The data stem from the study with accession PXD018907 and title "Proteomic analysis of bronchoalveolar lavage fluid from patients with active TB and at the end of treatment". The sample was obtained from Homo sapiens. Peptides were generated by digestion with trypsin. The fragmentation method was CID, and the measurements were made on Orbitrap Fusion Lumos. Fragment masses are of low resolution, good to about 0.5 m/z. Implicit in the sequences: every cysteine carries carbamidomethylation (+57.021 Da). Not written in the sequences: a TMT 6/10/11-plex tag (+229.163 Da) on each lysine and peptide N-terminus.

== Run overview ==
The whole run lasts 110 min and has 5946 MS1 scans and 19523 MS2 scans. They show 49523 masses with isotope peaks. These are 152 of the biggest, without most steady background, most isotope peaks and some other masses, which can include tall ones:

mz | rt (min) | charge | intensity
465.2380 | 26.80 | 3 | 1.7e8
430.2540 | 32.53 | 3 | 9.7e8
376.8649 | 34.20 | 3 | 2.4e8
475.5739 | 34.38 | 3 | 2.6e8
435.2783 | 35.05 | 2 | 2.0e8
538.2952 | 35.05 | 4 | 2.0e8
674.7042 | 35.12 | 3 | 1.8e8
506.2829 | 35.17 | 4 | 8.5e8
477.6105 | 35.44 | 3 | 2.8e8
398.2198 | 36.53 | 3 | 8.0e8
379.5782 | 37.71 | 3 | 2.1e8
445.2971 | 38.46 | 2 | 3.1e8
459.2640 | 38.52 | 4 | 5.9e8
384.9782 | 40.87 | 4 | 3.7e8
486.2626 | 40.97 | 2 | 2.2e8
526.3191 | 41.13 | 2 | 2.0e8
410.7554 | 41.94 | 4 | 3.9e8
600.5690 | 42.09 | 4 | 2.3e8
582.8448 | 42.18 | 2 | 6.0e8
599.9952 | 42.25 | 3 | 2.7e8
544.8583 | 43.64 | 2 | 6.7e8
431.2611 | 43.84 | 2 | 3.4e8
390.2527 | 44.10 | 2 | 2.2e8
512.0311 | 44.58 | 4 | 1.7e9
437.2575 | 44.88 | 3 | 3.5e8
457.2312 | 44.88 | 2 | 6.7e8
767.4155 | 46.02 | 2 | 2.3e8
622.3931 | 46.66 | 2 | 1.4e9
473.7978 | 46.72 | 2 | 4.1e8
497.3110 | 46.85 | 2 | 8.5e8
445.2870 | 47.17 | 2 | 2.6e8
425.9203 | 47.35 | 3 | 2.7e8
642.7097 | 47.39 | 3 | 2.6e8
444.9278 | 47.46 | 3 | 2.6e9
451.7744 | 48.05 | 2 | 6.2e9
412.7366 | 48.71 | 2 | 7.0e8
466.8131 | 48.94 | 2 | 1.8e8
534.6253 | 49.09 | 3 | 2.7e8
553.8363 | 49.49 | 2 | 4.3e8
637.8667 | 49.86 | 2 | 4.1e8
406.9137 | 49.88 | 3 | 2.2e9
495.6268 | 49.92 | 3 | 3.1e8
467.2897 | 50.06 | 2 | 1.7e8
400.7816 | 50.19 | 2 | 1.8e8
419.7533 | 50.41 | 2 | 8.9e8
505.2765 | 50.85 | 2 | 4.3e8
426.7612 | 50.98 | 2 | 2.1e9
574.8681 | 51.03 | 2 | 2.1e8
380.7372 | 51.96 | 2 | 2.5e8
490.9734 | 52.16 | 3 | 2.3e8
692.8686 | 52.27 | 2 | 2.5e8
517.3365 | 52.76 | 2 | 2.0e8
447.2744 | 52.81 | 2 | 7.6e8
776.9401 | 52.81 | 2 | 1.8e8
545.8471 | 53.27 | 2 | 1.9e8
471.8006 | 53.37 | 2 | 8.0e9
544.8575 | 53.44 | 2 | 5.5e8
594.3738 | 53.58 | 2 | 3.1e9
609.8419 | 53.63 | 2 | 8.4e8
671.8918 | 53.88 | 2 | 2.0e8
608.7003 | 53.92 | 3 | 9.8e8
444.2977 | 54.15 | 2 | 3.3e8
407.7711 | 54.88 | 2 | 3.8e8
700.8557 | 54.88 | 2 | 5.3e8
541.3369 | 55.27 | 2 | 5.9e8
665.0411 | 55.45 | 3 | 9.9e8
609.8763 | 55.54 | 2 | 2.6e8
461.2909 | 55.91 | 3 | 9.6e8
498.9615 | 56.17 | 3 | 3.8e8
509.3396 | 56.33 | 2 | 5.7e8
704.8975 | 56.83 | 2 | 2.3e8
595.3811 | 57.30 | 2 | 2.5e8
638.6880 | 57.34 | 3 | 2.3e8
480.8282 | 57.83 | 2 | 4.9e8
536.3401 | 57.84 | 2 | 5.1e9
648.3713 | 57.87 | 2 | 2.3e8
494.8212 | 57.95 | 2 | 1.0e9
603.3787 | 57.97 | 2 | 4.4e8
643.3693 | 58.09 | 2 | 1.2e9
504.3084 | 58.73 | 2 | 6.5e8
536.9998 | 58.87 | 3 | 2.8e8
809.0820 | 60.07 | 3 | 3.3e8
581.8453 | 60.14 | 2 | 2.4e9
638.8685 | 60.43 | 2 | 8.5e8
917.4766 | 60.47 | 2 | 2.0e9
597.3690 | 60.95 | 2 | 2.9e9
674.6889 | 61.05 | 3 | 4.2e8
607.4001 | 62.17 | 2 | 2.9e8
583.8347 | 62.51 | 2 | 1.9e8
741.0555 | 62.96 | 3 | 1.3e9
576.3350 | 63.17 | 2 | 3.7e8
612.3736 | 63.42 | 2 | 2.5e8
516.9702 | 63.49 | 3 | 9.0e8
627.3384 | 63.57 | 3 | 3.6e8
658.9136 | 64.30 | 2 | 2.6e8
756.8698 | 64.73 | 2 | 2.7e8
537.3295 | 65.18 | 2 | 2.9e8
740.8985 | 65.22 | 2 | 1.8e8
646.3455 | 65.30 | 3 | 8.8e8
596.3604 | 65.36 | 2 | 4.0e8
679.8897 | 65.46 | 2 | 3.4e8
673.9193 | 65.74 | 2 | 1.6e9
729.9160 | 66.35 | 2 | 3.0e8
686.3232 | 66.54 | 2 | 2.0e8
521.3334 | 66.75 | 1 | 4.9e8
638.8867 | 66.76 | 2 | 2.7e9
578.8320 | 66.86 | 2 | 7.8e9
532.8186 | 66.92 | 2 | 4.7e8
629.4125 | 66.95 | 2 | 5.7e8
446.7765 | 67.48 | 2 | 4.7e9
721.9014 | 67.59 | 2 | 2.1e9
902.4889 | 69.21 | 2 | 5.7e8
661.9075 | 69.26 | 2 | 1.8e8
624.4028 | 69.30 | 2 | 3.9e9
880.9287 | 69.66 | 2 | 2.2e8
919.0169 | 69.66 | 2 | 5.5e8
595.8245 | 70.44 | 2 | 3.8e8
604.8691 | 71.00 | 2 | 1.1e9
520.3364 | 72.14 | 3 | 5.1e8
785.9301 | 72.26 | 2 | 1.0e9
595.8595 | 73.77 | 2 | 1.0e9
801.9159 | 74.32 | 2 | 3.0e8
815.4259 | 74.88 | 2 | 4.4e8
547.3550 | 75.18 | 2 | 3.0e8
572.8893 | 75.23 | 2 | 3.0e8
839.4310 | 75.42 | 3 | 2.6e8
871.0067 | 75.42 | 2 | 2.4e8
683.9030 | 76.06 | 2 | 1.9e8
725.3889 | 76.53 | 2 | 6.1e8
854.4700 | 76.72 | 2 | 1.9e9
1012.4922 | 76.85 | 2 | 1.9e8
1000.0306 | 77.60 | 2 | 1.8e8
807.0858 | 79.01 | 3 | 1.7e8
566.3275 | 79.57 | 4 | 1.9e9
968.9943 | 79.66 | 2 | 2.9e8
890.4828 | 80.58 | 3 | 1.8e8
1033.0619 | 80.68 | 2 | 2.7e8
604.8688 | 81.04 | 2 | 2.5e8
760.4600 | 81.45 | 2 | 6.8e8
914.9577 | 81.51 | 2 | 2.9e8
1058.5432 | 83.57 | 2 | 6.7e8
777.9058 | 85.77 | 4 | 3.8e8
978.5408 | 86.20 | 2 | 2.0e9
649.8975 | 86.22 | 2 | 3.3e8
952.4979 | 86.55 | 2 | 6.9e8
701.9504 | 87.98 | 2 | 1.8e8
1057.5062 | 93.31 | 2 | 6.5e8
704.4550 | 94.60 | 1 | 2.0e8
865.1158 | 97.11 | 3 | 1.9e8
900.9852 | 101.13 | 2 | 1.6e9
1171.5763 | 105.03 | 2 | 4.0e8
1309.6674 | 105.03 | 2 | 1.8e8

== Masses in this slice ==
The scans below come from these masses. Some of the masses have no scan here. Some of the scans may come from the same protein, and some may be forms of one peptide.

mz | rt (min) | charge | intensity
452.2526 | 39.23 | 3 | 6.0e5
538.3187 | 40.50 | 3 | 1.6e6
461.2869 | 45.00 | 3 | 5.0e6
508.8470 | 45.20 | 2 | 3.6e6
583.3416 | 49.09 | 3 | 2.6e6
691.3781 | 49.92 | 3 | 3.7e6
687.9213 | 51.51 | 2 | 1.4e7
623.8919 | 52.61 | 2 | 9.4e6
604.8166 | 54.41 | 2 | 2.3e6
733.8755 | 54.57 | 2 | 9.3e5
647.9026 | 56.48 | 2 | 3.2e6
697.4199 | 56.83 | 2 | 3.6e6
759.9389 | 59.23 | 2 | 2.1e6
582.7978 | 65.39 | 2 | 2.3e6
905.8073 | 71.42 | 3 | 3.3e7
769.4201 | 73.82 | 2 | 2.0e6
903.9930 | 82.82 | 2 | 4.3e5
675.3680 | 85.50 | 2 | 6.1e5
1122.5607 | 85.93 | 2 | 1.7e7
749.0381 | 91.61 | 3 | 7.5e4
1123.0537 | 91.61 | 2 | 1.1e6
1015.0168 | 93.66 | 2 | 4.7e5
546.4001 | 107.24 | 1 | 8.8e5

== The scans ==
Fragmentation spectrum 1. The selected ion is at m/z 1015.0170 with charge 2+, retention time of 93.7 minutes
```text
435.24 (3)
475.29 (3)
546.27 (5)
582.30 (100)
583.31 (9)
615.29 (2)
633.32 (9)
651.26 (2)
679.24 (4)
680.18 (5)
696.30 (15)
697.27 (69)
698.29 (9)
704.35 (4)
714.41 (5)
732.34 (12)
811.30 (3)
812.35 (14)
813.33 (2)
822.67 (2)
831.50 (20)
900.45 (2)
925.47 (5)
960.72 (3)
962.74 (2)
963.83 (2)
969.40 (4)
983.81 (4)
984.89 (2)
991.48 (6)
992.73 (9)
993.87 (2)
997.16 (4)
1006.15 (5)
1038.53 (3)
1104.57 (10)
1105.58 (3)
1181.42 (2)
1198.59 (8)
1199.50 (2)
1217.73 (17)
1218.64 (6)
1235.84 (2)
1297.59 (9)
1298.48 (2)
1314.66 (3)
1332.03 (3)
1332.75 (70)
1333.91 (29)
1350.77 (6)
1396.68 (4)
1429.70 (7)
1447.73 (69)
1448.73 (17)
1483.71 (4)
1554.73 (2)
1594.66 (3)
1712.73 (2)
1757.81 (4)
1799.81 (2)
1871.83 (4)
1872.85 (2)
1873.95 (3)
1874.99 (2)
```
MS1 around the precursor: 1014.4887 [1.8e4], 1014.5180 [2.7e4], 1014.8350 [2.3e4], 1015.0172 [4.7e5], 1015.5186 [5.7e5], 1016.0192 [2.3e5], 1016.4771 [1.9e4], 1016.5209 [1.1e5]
Leading candidate: SGTASVVCLLN[Deamidated]N[Deamidated]FYPR - high, 99%
Peak labels:
435.24,y3 +YPR
582.30,y4 +F
697.27,y5 +N[Deamidated]
812.35,y6 +N[Deamidated]
925.47,y7 +L
1038.53,y8 +L
1198.59,y9 +C
1297.59,y10 +V
1396.68,y11 +V
1483.71,y12 +S
1554.73,y13 +A
1712.73,y15 +GT
475.29,b3 +SGT
546.27,b4 +A
633.32,b5 +S
732.34,b6 +V
831.50,b7 +V
991.48,b8 +C
1104.57,b9 +L
1217.73,b10 +L
1332.75,b11 +N[Deamidated]
1447.73,b12 +N[Deamidated]
1594.66,b13 +F
1757.81,b14 +Y
679.24,y5-H2O
615.29,b5-H2O
714.41,b6-H2O
1314.66,b11-H2O
1429.70,b12-H2O
704.35,a6
1006.15,precursor-H2O++
583.31,y4 M+1
698.29,y5 M+1
1105.58,b9 M+1
1199.50,y9 M+1
1218.64,b10 M+1
1298.48,y10 M+1
1333.91,b11 M+1
1448.73,b12 M+1

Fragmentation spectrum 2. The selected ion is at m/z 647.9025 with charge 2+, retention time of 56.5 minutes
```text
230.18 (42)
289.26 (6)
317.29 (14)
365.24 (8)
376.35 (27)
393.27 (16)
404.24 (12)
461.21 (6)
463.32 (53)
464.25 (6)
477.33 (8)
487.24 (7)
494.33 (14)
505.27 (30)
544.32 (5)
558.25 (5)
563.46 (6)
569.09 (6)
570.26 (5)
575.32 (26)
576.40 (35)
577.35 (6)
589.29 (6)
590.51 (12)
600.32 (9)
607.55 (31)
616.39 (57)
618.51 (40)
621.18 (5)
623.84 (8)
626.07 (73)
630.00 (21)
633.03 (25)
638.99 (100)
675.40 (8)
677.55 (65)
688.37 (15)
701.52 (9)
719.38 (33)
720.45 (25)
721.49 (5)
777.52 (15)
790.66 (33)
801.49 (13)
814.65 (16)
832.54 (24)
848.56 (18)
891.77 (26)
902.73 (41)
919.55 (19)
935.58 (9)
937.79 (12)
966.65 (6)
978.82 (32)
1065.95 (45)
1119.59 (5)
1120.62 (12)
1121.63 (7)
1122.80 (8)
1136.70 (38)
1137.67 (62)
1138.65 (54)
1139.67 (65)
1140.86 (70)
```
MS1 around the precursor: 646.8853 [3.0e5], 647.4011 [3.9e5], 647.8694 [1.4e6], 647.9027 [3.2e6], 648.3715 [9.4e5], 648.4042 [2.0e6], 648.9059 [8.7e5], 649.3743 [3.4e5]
Leading candidate: SSTLTLSK - high, 99%
Peak labels:
463.32,y2 +SK
576.40,y3 +L
677.55,y4 +T
790.66,y5 +L
891.77,y6 +T
978.82,y7 +S
317.29,b1 +S
404.24,b2 +S
505.27,b3 +T
618.51,b4 +L
719.38,b5 +T
832.54,b6 +L
919.55,b7 +S
487.24,b3-H2O
600.32,b4-H2O
701.52,b5-H2O
814.65,b6-H2O
289.26,a1
477.33,a3
376.35,y1 or a2
638.99,precursor-H2O++
464.25,y2 M+1
577.35,y3 M+1

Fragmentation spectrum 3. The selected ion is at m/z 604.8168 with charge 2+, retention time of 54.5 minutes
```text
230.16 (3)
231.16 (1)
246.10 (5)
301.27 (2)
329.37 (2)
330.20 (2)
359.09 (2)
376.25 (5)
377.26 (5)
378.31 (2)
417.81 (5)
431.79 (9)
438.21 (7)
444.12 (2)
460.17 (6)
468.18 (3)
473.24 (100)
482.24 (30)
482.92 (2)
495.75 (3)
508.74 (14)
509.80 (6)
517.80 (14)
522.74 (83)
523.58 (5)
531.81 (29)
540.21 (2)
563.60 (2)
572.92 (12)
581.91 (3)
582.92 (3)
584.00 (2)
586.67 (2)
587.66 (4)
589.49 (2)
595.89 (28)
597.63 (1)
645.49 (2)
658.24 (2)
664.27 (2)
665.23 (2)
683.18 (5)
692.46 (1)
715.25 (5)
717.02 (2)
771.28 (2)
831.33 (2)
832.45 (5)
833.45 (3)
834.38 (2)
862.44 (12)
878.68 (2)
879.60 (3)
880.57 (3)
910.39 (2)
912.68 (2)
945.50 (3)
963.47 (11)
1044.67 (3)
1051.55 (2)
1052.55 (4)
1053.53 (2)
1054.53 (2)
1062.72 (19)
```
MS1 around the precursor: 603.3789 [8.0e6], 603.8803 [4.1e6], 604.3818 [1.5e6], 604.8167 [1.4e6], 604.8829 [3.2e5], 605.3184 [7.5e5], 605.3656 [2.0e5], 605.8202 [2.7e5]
Leading candidate: AHYGGFTVQ - high, 99%
Peak labels:
246.10,y2 +VQ
771.28,y7
301.27,b1 +A
438.21,b2 +H
658.24,b4 +YG
715.25,b5 +G
862.44,b6 +F
431.79,b6++
963.47,b7 +T
482.24,b7++
1062.72,b8 +V
531.81,b8++
945.50,b7-H2O
473.24,b7-H2O++
522.74,b8-H2O++
595.89,precursor-H2O++

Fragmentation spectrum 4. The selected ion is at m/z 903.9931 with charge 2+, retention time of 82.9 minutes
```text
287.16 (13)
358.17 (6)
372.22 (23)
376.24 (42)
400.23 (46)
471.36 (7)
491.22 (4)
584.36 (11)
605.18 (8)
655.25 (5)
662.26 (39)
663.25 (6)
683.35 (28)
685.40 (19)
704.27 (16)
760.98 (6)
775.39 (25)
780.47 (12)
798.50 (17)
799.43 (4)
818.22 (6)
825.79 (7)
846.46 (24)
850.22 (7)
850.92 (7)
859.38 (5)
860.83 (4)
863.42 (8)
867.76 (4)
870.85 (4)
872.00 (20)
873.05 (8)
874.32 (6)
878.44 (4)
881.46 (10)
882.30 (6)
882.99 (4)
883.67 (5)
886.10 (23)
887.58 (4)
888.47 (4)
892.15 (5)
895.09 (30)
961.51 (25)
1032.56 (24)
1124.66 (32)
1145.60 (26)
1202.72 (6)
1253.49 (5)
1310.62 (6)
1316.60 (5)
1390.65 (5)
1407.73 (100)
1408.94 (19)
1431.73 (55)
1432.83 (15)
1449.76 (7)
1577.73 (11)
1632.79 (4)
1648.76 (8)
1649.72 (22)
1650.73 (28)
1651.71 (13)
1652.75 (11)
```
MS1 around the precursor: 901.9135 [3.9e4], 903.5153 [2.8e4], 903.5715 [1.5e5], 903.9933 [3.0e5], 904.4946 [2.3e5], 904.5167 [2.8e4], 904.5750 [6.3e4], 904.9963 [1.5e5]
Leading candidate: GLPGEYWLGNDK - high, 99%
Peak labels:
376.24,y1 +K
491.22,y2 +D
605.18,y3 +N
662.26,y4 +G
775.39,y5 +L
961.51,y6 +W
1124.66,y7 +Y
1253.49,y8 +E
1310.62,y9 +G
1407.73,y10 +P
704.27,y10++
760.98,y11++ +L
287.16,b1 +G
400.23,b2 +L
683.35,b5 +PGE
846.46,b6 +Y
1032.56,b7 +W
1145.60,b8 +L
1202.72,b9 +G
1316.60,b10 +N
1431.73,b11 +D
358.17,y1-H2O
1390.65,y10-NH3
372.22,a2
895.09,precursor-H2O++
663.25,y4 M+1
1432.83,b11 M+1

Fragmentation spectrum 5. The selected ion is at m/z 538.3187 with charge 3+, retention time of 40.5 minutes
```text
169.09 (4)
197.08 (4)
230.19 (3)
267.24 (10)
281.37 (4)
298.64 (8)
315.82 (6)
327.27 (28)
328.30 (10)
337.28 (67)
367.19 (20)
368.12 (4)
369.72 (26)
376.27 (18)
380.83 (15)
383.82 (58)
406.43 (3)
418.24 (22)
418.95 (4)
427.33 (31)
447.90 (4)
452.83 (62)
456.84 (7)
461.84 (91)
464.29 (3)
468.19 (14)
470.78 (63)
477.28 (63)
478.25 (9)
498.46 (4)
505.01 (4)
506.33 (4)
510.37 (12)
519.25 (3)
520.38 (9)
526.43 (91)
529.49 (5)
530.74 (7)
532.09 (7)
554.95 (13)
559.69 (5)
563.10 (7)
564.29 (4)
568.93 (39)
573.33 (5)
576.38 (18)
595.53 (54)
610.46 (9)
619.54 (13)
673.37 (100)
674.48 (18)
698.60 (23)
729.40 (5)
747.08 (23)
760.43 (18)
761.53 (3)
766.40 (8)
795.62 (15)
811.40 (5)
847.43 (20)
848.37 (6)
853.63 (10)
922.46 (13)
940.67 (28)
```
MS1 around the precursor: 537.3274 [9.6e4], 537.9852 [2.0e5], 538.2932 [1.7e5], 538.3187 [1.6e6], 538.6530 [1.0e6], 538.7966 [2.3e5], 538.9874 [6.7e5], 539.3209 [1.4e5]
Leading candidate: THQGLSSPVTK - high, 99%
Peak labels:
376.27,y1 +K
477.28,y2 +T
576.38,y3 +V
673.37,y4 +P
337.28,y4++
760.43,y5 +S
380.83,y5++
847.43,y6 +S
573.33,y9++ +QGL
468.19,b2 +TH
298.64,b3++ +Q
327.27,b4++ +G
766.40,b5 +L
383.82,b5++
427.33,b6++ +S
470.78,b7++ +S
519.25,b8++ +P
568.93,b9++ +V
619.54,b10++ +T
418.24,b6-H2O++
922.46,b7-H2O
461.84,b7-H2O++
510.37,b8-H2O++
610.46,b10-H2O++
478.25,y2 M+1
674.48,y4 M+1
761.53,y5 M+1
848.37,y6 M+1

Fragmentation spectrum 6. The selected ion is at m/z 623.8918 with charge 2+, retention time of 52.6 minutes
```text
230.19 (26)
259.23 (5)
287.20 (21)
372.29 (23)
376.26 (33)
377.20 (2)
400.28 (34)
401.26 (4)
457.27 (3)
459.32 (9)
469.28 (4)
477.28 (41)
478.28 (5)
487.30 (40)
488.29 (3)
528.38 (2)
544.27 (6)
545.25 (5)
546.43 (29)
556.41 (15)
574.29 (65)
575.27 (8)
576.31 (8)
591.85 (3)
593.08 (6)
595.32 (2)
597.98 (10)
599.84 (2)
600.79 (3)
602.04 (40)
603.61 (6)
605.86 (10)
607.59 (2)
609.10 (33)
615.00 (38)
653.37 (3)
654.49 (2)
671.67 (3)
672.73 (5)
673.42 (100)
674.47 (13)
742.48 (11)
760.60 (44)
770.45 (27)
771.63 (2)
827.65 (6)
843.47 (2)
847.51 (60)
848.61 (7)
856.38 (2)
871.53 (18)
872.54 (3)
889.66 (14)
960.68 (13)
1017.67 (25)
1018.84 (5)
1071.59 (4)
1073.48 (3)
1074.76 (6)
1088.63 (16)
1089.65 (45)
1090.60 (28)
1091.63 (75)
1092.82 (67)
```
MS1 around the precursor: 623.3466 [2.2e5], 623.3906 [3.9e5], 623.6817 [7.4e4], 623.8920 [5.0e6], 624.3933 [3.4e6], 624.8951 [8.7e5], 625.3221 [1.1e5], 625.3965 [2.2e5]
Relative to scan 5, this peptide measures about 366.17 Da lighter. The peaks in common include scan 5's y1, y2, y3, y4, y5 and y6. Moved by the same mass: that scan's b5 to 400.28 (b2 here).
Leading candidate: GLSSPVTK - high, 99%
Peak labels:
376.26,y1 +K
477.28,y2 +T
576.31,y3 +V
673.42,y4 +P
760.60,y5 +S
847.51,y6 +S
960.68,y7 +L
287.20,b1 +G
400.28,b2 +L
487.30,b3 +S
574.29,b4 +S
770.45,b6 +PV
871.53,b7 +T
469.28,b3-H2O
556.41,b4-H2O
653.37,b5-H2O
259.23,a1
372.29,a2
843.47,a7
459.32,a3 or y2-H2O
742.48,y5-H2O or a6
615.00,precursor-H2O++
377.20,y1 M+1
401.26,b2 M+1
478.28,y2 M+1
488.29,b3 M+1
575.27,b4 M+1
674.47,y4 M+1
771.63,b6 M+1
848.61,y6 M+1
872.54,b7 M+1

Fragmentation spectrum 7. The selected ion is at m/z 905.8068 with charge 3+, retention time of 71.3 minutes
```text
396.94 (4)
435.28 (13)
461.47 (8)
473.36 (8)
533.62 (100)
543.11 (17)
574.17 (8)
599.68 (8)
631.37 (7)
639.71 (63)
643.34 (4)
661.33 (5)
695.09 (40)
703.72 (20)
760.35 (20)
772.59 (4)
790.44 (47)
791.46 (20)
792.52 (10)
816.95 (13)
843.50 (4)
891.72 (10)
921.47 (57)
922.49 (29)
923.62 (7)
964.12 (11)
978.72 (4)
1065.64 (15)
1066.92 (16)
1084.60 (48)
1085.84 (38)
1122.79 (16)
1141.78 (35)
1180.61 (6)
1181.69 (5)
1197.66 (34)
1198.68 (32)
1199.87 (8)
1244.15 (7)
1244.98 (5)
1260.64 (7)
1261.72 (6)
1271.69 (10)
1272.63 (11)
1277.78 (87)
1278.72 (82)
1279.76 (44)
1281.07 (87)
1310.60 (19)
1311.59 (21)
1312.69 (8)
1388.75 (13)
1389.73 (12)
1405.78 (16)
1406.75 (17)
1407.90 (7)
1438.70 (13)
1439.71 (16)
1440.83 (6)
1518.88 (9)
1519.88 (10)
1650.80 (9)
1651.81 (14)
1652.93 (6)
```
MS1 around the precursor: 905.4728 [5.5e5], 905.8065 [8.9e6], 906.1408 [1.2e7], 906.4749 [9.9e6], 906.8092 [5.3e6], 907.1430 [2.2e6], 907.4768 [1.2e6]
Leading candidate: GGETSEMYLIQPDSSVKPYR - high, 99%
Peak labels:
435.28,y3 +PYR
792.52,y4 +K
396.94,y4++
891.72,y5 +V
978.72,y6 +S
1065.64,y7 +S
533.62,y7++
1277.78,y9 +PD
639.71,y9++
1405.78,y10 +Q
703.72,y10++
1518.88,y11 +I
760.35,y11++
473.36,b3 +GGE
661.33,b5 +TS
790.44,b6 +E
921.47,b7 +M
461.47,b7++
1084.60,b8 +Y
1197.66,b9 +L
1310.60,b10 +I
1438.70,b11 +Q
1650.80,b13 +PD
1260.64,y9-NH3
1388.75,y10-NH3
643.34,b5-H2O
816.95,b13-H2O++ or y12++
791.46,b6 M+1
922.49,b7 M+1
1198.68,b9 M+1
1261.72,y9-NH3 M+1
1278.72,y9 M+1
1389.73,y10-NH3 M+1
1406.75,y10 M+1
1519.88,y11 M+1

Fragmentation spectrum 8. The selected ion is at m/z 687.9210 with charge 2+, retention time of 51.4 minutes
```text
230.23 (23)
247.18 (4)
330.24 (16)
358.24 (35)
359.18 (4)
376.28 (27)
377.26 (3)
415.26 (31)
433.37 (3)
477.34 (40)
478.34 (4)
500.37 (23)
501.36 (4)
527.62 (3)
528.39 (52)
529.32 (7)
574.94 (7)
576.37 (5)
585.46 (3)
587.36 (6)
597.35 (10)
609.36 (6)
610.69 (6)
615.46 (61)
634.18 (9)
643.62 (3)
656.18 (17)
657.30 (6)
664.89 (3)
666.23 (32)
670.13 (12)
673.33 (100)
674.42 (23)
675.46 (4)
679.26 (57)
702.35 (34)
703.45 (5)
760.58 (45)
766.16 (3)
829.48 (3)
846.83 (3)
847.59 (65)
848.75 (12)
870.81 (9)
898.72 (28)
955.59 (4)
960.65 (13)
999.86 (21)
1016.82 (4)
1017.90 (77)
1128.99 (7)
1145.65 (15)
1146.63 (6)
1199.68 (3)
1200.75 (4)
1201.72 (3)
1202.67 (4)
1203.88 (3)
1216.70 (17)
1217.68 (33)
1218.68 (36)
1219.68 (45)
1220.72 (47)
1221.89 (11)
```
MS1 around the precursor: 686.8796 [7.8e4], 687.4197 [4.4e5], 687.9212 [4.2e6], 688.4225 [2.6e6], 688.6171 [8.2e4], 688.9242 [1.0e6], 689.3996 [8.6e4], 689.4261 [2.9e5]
Relative to scan 6, the neutral mass is about 128.06 Da heavier. Shared peaks include scan 6's y1, y2, y3, y4, y5, y6 and y7. Moved by the same mass: that scan's b1 to 415.26 (b2 here), b2 to 528.39 (b3 here), b3 to 615.46 (b4 here), b4 to 702.35 (b5 here), b6 to 898.72 (b7 here).
Leading candidate: QGLSSPVTK - high, 99%
Peak labels:
376.28,y1 +K
477.34,y2 +T
576.37,y3 +V
673.33,y4 +P
760.58,y5 +S
847.59,y6 +S
960.65,y7 +L
358.24,b1 +Q
415.26,b2 +G
528.39,b3 +L
615.46,b4 +S
702.35,b5 +S
898.72,b7 +PV
829.48,y6-H2O
597.35,b4-H2O
330.24,a1
500.37,a3
587.36,a4
679.26,precursor-H2O++
359.18,b1 M+1
377.26,y1 M+1
478.34,y2 M+1
529.32,b3 M+1
674.42,y4 M+1
703.45,b5 M+1
848.75,y6 M+1

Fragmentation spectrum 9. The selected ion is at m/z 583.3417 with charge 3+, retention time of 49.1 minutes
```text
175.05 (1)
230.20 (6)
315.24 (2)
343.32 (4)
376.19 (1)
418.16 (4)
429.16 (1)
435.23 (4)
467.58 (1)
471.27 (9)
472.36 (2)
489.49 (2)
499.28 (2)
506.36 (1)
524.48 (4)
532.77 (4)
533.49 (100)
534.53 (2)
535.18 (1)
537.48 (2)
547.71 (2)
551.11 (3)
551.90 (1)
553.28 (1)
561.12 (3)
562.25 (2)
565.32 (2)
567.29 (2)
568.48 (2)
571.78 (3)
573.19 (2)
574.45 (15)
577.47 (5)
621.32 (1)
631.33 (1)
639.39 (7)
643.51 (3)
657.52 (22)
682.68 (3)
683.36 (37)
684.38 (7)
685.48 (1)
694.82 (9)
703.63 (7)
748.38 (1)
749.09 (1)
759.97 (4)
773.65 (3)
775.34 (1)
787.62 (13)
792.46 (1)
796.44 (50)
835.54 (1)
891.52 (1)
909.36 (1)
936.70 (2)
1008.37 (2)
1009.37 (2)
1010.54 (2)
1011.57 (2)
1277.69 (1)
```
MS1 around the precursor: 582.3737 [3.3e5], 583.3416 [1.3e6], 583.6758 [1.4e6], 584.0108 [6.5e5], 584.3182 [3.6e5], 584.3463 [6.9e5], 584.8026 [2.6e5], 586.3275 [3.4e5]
Relative to scan 7, this peptide measures about 967.40 Da lighter. Recurring here: scan 7's y3, y7++, y9++ and y10++. Moved by the same mass: scan 7's b10 to 343.32 (b1 here), b11 to 471.27 (b2 here), b13 to 683.36 (b4 here).
Leading candidate: IQPDSSVKPYR - high, 99%
Peak labels:
435.23,y3 +PYR
533.49,y7++
639.39,y9++ +PD
703.63,y10++ +Q
343.32,b1 +I
471.27,b2 +Q
683.36,b4 +PD
657.52,b8++
787.62,b10++ +PY
418.16,y3-NH3
524.48,y7-H2O++
315.24,a1
694.82,y10-NH3++ or y10-H2O++
577.47,precursor-H2O+++
472.36,b2 M+1
684.38,b4 M+1

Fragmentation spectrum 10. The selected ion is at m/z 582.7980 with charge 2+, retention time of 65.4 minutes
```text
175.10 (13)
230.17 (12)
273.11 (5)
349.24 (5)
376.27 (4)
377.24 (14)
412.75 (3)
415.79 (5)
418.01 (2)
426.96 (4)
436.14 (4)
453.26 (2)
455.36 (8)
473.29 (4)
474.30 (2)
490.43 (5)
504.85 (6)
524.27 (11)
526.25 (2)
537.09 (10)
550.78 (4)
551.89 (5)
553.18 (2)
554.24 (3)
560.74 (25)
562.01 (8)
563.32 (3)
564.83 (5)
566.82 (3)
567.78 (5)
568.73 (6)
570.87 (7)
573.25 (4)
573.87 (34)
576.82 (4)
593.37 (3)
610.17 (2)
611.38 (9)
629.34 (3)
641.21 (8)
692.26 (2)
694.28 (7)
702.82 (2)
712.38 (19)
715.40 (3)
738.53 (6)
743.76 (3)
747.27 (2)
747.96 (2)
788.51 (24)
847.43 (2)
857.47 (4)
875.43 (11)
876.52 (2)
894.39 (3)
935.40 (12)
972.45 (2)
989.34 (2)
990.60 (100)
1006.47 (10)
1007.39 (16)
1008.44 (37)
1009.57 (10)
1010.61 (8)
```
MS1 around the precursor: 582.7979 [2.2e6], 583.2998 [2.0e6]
Leading candidate: FFSTYDR - high, 99%
Peak labels:
175.10,y1 +R
453.26,y3 +YD
554.24,y4 +T
641.21,y5 +S
788.51,y6 +F
377.24,b1 +F
524.27,b2 +F
611.38,b3 +S
712.38,b4 +T
875.43,b5 +Y
990.60,b6 +D
273.11,y2-NH3
436.14,y3-NH3
593.37,b3-H2O
694.28,b4-H2O
857.47,b5-H2O
972.45,b6-H2O
349.24,a1
847.43,a5
573.87,precursor-H2O++
876.52,b5 M+1

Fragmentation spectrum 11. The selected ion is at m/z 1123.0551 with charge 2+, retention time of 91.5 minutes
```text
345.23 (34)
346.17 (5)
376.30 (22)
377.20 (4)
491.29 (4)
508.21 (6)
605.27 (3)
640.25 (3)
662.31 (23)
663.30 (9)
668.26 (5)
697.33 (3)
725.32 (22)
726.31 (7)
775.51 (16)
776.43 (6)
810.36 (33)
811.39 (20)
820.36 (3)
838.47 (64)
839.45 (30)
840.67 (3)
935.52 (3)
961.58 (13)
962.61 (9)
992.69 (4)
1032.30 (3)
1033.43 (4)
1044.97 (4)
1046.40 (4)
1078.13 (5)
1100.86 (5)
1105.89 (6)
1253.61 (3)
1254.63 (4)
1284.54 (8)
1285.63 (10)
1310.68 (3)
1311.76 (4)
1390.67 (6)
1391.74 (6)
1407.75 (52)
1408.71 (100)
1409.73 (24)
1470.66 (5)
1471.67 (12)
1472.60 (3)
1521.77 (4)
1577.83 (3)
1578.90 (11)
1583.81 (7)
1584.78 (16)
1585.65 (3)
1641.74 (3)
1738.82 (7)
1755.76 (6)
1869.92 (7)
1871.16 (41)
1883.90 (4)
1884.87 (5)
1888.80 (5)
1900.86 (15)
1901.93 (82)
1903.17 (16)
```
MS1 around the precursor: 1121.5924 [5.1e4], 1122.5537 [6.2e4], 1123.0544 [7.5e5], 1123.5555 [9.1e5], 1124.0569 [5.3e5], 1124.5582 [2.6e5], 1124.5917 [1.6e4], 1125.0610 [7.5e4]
Against scan 4, this peptide measures about 438.12 Da heavier. Shared peaks include that scan's y1, y3, y4, y5, y6, y8, y9 and y10. Shifted by that mass: scan 4's b1 to 725.32 (b4 here), b2 to 838.47 (b5 here), b6 to 1284.54 (b9 here), b7 to 1470.66 (b10 here), b8 to 1583.81 (b11 here).
Leading candidate: N[Deamidated]YCGLPGEYWLGNDK - high, 99%
Peak labels:
376.30,y1 +K
605.27,y3 +ND
662.31,y4 +G
775.51,y5 +L
961.58,y6 +W
1253.61,y8 +EY
1310.68,y9 +G
1407.75,y10 +P
1577.83,y12 +GL
1900.86,y14 +YC
345.23,b1 +N[Deamidated]
508.21,b2 +Y
668.26,b3 +C
725.32,b4 +G
838.47,b5 +L
935.52,b6 +P
992.69,b7 +G
1284.54,b9 +EY
1470.66,b10 +W
1583.81,b11 +L
1869.92,b14 +GND
1390.67,y10-NH3
1883.90,y14-NH3
820.36,b5-H2O
640.25,a3
697.33,a4
810.36,a5
377.20,y1 M+1
663.30,y4 M+1
726.31,b4 M+1
776.43,y5 M+1
839.45,b5 M+1
962.61,y6 M+1
1391.74,y10-NH3 M+1
1884.87,y14-NH3 M+1

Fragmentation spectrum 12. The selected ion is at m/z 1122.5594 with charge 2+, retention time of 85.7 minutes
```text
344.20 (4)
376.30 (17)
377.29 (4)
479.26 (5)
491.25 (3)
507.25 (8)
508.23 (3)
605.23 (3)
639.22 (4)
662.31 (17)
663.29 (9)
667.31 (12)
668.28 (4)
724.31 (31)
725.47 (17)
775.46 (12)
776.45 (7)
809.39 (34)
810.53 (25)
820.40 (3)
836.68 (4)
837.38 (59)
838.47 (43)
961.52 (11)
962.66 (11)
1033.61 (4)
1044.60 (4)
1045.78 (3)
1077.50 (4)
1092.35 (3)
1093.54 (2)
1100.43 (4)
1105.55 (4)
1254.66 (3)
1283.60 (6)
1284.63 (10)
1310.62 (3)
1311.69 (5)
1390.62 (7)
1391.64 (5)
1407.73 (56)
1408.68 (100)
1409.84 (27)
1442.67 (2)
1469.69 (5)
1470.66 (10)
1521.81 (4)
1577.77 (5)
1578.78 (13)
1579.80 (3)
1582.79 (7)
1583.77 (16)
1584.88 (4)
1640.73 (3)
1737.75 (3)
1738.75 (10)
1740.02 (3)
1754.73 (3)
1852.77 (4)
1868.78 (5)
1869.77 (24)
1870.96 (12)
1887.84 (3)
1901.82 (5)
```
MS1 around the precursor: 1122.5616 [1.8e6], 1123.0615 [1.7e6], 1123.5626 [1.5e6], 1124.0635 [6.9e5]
Relative to scan 11, the neutral mass is about 0.99 Da lighter. Recurring here: scan 11's y1, y3, y4, y5, y6, y9, y10 and y12.
Leading candidate: NYCGLPGEYWLGNDK - high, 99%
Peak labels:
376.30,y1 +K
491.25,y2 +D
605.23,y3 +N
662.31,y4 +G
775.46,y5 +L
961.52,y6 +W
1310.62,y9 +GEY
1407.73,y10 +P
1577.77,y12 +GL
1737.75,y13 +C
344.20,b1 +N
507.25,b2 +Y
667.31,b3 +C
724.31,b4 +G
837.38,b5 +L
1283.60,b9
1469.69,b10 +W
1582.79,b11 +L
1868.78,b14 +GND
1390.62,y10-NH3
820.40,b5-NH3
479.26,a2
639.22,a3
809.39,a5
377.29,y1 M+1
508.23,b2 M+1
663.29,y4 M+1
668.28,b3 M+1
725.47,b4 M+1
776.45,y5 M+1
1391.64,y10-NH3 M+1

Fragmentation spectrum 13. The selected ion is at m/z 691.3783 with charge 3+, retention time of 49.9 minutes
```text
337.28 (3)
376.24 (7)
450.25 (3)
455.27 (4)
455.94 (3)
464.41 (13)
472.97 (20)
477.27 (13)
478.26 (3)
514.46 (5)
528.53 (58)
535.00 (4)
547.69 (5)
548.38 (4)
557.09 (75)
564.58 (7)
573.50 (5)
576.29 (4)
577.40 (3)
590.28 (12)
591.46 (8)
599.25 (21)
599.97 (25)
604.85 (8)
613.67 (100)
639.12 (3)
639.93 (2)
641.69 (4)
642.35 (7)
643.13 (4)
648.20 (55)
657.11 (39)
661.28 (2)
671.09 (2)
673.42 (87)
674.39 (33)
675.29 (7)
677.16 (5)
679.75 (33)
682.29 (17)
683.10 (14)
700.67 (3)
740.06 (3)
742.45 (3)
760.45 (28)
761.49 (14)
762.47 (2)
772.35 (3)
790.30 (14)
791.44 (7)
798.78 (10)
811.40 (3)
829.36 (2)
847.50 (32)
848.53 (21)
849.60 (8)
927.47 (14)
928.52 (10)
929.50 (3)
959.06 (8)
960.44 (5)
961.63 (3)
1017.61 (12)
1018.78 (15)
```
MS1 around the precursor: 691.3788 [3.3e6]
Against scan 5, the neutral mass is about 459.18 Da heavier. Recurring here: scan 5's y1, y2, y3, y4, y5, y6 and y9++. Moved by the same mass, divided by the ion's charge: scan 5's b2 to 927.47 (b6 here), b3++ to 528.53 (b7++ here), b4++ to 557.09 (b8++ here), b5++ to 613.67 (b9++ here), b6++ to 657.11 (b10++ here).
Leading candidate: ACEVTHQGLSSPVTK - high, 99%
Peak labels:
376.24,y1 +K
477.27,y2 +T
576.29,y3 +V
673.42,y4 +P
760.45,y5 +S
847.50,y6 +S
1017.61,y8 +GL
573.50,y9++ +Q
590.28,b3 +ACE
790.30,b5 +VT
927.47,b6 +H
464.41,b6++
528.53,b7++ +Q
557.09,b8++ +G
613.67,b9++ +L
657.11,b10++ +S
798.78,b13++ +SPV
772.35,b5-H2O
478.26,y2 M+1
674.39,y4 M+1
761.49,y5 M+1
791.44,b5 M+1
848.53,y6 M+1
928.52,b6 M+1

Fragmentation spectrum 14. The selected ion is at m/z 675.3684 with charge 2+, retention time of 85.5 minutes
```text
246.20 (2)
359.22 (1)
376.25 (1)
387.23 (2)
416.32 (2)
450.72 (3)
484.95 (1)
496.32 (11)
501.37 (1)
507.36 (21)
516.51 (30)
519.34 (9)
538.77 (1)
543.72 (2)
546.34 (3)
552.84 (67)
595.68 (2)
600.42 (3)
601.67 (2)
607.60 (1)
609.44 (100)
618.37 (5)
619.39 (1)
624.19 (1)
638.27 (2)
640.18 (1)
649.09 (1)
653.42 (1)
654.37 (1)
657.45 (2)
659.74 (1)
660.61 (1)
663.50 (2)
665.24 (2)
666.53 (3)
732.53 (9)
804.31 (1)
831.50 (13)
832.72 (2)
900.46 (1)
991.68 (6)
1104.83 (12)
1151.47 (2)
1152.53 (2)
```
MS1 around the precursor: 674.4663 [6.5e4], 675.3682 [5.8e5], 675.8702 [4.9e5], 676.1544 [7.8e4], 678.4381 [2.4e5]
Against scan 1, this peptide measures about 679.30 Da lighter. Shared peaks include that scan's b4, b6, b7, b8 and b9. Moved by the same mass: that scan's y7 to 246.20 (y2 here), y9 to 519.34 (y4 here), y10 to 618.37 (y5 here).
Leading candidate: SGTASVVCLLN - fairly high, 90%
Peak labels:
246.20,y2 +LN
519.34,y4 +CL
618.37,y5 +V
546.34,b4
732.53,b6 +SV
831.50,b7 +V
991.68,b8 +C
1104.83,b9 +L
600.42,y5-H2O
666.53,precursor-H2O++
619.39,y5 M+1

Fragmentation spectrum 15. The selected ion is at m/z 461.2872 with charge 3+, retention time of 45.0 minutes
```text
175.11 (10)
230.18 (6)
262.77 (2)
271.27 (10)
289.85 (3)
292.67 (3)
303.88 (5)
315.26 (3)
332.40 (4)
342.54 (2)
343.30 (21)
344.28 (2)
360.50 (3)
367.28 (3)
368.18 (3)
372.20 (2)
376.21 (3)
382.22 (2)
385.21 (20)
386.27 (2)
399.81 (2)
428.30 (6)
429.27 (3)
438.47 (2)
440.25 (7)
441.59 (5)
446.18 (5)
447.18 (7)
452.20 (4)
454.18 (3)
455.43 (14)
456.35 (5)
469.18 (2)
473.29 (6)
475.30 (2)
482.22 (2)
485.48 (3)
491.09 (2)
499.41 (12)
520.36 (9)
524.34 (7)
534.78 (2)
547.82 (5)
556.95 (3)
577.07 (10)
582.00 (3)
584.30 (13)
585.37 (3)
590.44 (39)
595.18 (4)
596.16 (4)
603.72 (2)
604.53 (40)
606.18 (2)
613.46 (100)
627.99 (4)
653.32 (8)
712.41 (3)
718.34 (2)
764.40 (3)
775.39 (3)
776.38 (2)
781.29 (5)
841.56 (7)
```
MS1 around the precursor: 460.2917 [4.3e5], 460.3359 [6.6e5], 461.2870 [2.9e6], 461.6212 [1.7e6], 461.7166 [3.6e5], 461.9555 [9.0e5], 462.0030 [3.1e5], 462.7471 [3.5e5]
Leading candidate: LLQQERPIR - high, 99%
Peak labels:
175.11,y1 +R
385.21,y3 +PI
271.27,y4++ +R
520.36,y8++
343.30,b1 +L
584.30,b3 +LQ
712.41,b4 +Q
841.56,b5 +E
499.41,b6++ +R
547.82,b7++ +P
604.53,b8++ +I
367.28,y3-H2O
315.26,a1
428.30,a2
386.27,y3 M+1
585.37,b3 M+1

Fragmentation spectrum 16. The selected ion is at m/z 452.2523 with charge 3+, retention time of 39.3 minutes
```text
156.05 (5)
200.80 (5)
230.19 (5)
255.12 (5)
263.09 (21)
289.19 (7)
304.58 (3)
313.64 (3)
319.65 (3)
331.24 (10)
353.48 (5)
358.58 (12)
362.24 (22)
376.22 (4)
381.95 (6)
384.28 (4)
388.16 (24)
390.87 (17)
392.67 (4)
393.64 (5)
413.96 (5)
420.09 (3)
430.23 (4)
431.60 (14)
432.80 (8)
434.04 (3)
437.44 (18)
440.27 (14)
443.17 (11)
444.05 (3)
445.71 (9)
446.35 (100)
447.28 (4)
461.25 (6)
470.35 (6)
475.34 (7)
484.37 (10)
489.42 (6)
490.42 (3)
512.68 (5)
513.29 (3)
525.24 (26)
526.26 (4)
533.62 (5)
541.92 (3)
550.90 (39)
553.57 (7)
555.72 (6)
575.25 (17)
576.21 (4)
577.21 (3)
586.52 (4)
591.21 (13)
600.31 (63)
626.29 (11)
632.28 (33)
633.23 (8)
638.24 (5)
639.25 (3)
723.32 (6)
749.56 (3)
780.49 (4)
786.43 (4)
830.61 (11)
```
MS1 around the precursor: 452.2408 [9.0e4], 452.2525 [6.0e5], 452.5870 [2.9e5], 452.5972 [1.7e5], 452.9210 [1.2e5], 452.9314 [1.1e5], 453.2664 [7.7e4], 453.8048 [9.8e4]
Leading candidate: TPFGPTHVNR - high, 99%
Peak labels:
289.19,y2 +NR
388.16,y3 +V
525.24,y4 +H
263.09,y4++
626.29,y5 +T
313.64,y5++
723.32,y6 +P
362.24,y6++
780.49,y7 +G
390.87,y7++
512.68,y9++ +PF
331.24,b1 +T
575.25,b3 +PF
632.28,b4 +G
484.37,b7++ +PTH
591.21,b9++ +VN
446.35,precursor-H2O+++
526.26,y4 M+1
576.21,b3 M+1
633.23,b4 M+1

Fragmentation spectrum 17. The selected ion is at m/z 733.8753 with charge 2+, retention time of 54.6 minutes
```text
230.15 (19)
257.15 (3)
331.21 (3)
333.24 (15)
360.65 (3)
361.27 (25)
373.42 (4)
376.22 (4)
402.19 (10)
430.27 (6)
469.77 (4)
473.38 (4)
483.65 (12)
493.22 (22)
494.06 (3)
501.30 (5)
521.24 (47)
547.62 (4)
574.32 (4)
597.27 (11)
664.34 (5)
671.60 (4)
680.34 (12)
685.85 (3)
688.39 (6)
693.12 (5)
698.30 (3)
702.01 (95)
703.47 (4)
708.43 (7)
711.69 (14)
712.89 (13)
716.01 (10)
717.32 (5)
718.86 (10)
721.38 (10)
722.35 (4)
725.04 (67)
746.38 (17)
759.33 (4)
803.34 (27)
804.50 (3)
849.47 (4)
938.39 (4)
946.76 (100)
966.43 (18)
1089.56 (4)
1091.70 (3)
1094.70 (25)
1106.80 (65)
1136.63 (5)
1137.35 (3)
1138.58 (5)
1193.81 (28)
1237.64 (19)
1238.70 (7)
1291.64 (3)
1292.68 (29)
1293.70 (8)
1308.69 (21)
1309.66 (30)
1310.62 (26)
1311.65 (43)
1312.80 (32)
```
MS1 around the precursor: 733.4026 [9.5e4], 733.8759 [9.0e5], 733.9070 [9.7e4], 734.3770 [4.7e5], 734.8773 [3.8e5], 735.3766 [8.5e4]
Leading candidate: MCPQGYQVVR - high, 99%
Peak labels:
373.42,y3 +VVR
501.30,y4 +Q
664.34,y5 +Y
721.38,y6 +G
849.47,y7 +Q
946.76,y8 +P
1106.80,y9 +C
361.27,b1 +M
521.24,b2 +C
746.38,b4 +PQ
803.34,b5 +G
966.43,b6 +Y
1094.70,b7 +Q
1193.81,b8 +V
1292.68,b9 +V
257.15,y2-NH3
703.47,y6-H2O
1089.56,y9-NH3
333.24,a1
493.22,a2
725.04,precursor-H2O++
722.35,y6 M+1
804.50,b5 M+1
1293.70,b9 M+1

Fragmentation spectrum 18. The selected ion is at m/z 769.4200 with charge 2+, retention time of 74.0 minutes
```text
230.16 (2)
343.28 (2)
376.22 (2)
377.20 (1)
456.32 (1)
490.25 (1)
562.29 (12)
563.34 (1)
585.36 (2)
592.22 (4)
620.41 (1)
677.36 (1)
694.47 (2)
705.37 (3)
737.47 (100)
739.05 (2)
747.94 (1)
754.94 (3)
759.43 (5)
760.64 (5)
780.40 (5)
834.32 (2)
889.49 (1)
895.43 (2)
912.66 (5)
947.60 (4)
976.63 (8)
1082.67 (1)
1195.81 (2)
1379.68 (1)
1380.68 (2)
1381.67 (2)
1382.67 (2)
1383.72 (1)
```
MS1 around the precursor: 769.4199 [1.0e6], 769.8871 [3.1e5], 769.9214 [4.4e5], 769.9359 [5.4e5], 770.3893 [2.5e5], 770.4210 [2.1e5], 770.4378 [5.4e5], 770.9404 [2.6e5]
Leading candidate: LIEM[Oxidation]EDWK - fairly high, 90%
Peak labels:
562.29,y2 +WK
677.36,y3 +D
1195.81,y7
976.63,b6
563.34,y2 M+1

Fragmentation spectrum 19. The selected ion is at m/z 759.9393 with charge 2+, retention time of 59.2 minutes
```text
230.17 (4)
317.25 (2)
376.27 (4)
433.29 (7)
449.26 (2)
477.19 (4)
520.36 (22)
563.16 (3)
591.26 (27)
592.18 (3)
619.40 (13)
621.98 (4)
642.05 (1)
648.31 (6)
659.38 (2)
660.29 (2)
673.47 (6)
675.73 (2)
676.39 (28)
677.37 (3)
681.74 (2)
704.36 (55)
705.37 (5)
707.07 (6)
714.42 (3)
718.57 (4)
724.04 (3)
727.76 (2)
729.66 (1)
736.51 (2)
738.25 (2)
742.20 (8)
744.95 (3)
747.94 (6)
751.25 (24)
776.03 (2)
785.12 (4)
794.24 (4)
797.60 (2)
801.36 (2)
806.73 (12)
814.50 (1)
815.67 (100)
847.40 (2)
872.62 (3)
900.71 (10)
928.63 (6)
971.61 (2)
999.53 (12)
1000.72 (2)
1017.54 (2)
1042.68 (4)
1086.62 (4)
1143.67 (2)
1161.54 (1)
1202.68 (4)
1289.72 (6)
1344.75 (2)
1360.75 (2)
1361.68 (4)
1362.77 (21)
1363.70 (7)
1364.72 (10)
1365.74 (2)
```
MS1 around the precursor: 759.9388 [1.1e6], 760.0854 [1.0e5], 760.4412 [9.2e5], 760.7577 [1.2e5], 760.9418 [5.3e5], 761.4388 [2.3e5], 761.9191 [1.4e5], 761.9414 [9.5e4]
Leading candidate: SCNIPVVSGK - high, 99%
Peak labels:
376.27,y1 +K
433.29,y2 +G
520.36,y3 +S
619.40,y4 +V
718.57,y5 +V
815.67,y6 +P
928.63,y7 +I
1042.68,y8 +N
1202.68,y9 +C
317.25,b1 +S
477.19,b2 +C
591.26,b3 +N
704.36,b4 +I
801.36,b5 +P
999.53,b7 +VV
1086.62,b8 +S
1143.67,b9 +G
797.60,y6-H2O
449.26,a2
676.39,a4
751.25,precursor-H2O++
592.18,b3 M+1
705.37,b4 M+1
1000.72,b7 M+1

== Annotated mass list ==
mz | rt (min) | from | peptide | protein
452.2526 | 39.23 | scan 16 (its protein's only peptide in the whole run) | TPFGPTHVNR | RSPH9 (rests on one peptide)
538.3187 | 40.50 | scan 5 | THQGLSSPVTK | Immunoglobulin kappa light chain (P0DOX7) (or a close relative)
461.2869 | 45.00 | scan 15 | LLQQERPIR | FGB
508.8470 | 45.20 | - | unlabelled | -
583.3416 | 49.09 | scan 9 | IQPDSSVKPYR | FGB
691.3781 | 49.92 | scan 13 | ACEVTHQGLSSPVTK | Immunoglobulin kappa light chain (P0DOX7) (or a close relative)
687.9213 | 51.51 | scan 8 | QGLSSPVTK | Immunoglobulin kappa light chain (P0DOX7) (or a close relative)
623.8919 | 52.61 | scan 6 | GLSSPVTK | Immunoglobulin kappa light chain (P0DOX7) (or a close relative)
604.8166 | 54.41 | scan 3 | AHYGGFTVQ | FGB
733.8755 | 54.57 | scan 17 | MCPQGYQVVR | EFEMP1
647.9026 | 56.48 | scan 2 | SSTLTLSK | Immunoglobulin kappa light chain (P0DOX7) (or a close relative)
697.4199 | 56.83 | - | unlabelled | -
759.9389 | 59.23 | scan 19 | SCNIPVVSGK | FGB
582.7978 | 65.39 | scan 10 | FFSTYDR | FGB
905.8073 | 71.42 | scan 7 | GGETSEMYLIQPDSSVKPYR | FGB
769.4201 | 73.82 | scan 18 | LIEM[Oxidation]EDWK | FGB
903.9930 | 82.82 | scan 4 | GLPGEYWLGNDK | FGB
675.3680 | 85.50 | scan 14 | SGTASVVCLLN | Immunoglobulin kappa light chain (P0DOX7) (or a close relative)
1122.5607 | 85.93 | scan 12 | NYCGLPGEYWLGNDK | FGB
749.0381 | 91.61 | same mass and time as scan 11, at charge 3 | N[Deamidated]YCGLPGEYWLGNDK | FGB
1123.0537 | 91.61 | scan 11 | N[Deamidated]YCGLPGEYWLGNDK | FGB
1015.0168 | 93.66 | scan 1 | SGTASVVCLLN[Deamidated]N[Deamidated]FYPR | Immunoglobulin kappa light chain (P0DOX7) (or a close relative)
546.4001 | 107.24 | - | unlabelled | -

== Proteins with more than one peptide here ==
- Scans 1, 2, 5, 6, 8, 13 and 14: 7 peptides of Immunoglobulin kappa light chain (P0DOX7). These scans cover residues 127-142, 176-183 and 193-207 of its 214 residues. Each could also come from a close relative.
- Scans 3, 4, 7, 9, 10, 11, 12, 15, 18 and 19: 9 peptides of Fibrinogen beta chain (FGB, P02675). These scans cover residues 116-124, 230-239, 248-267, 314-328, 341-348, 354-362 and 404-410 of its 491 residues.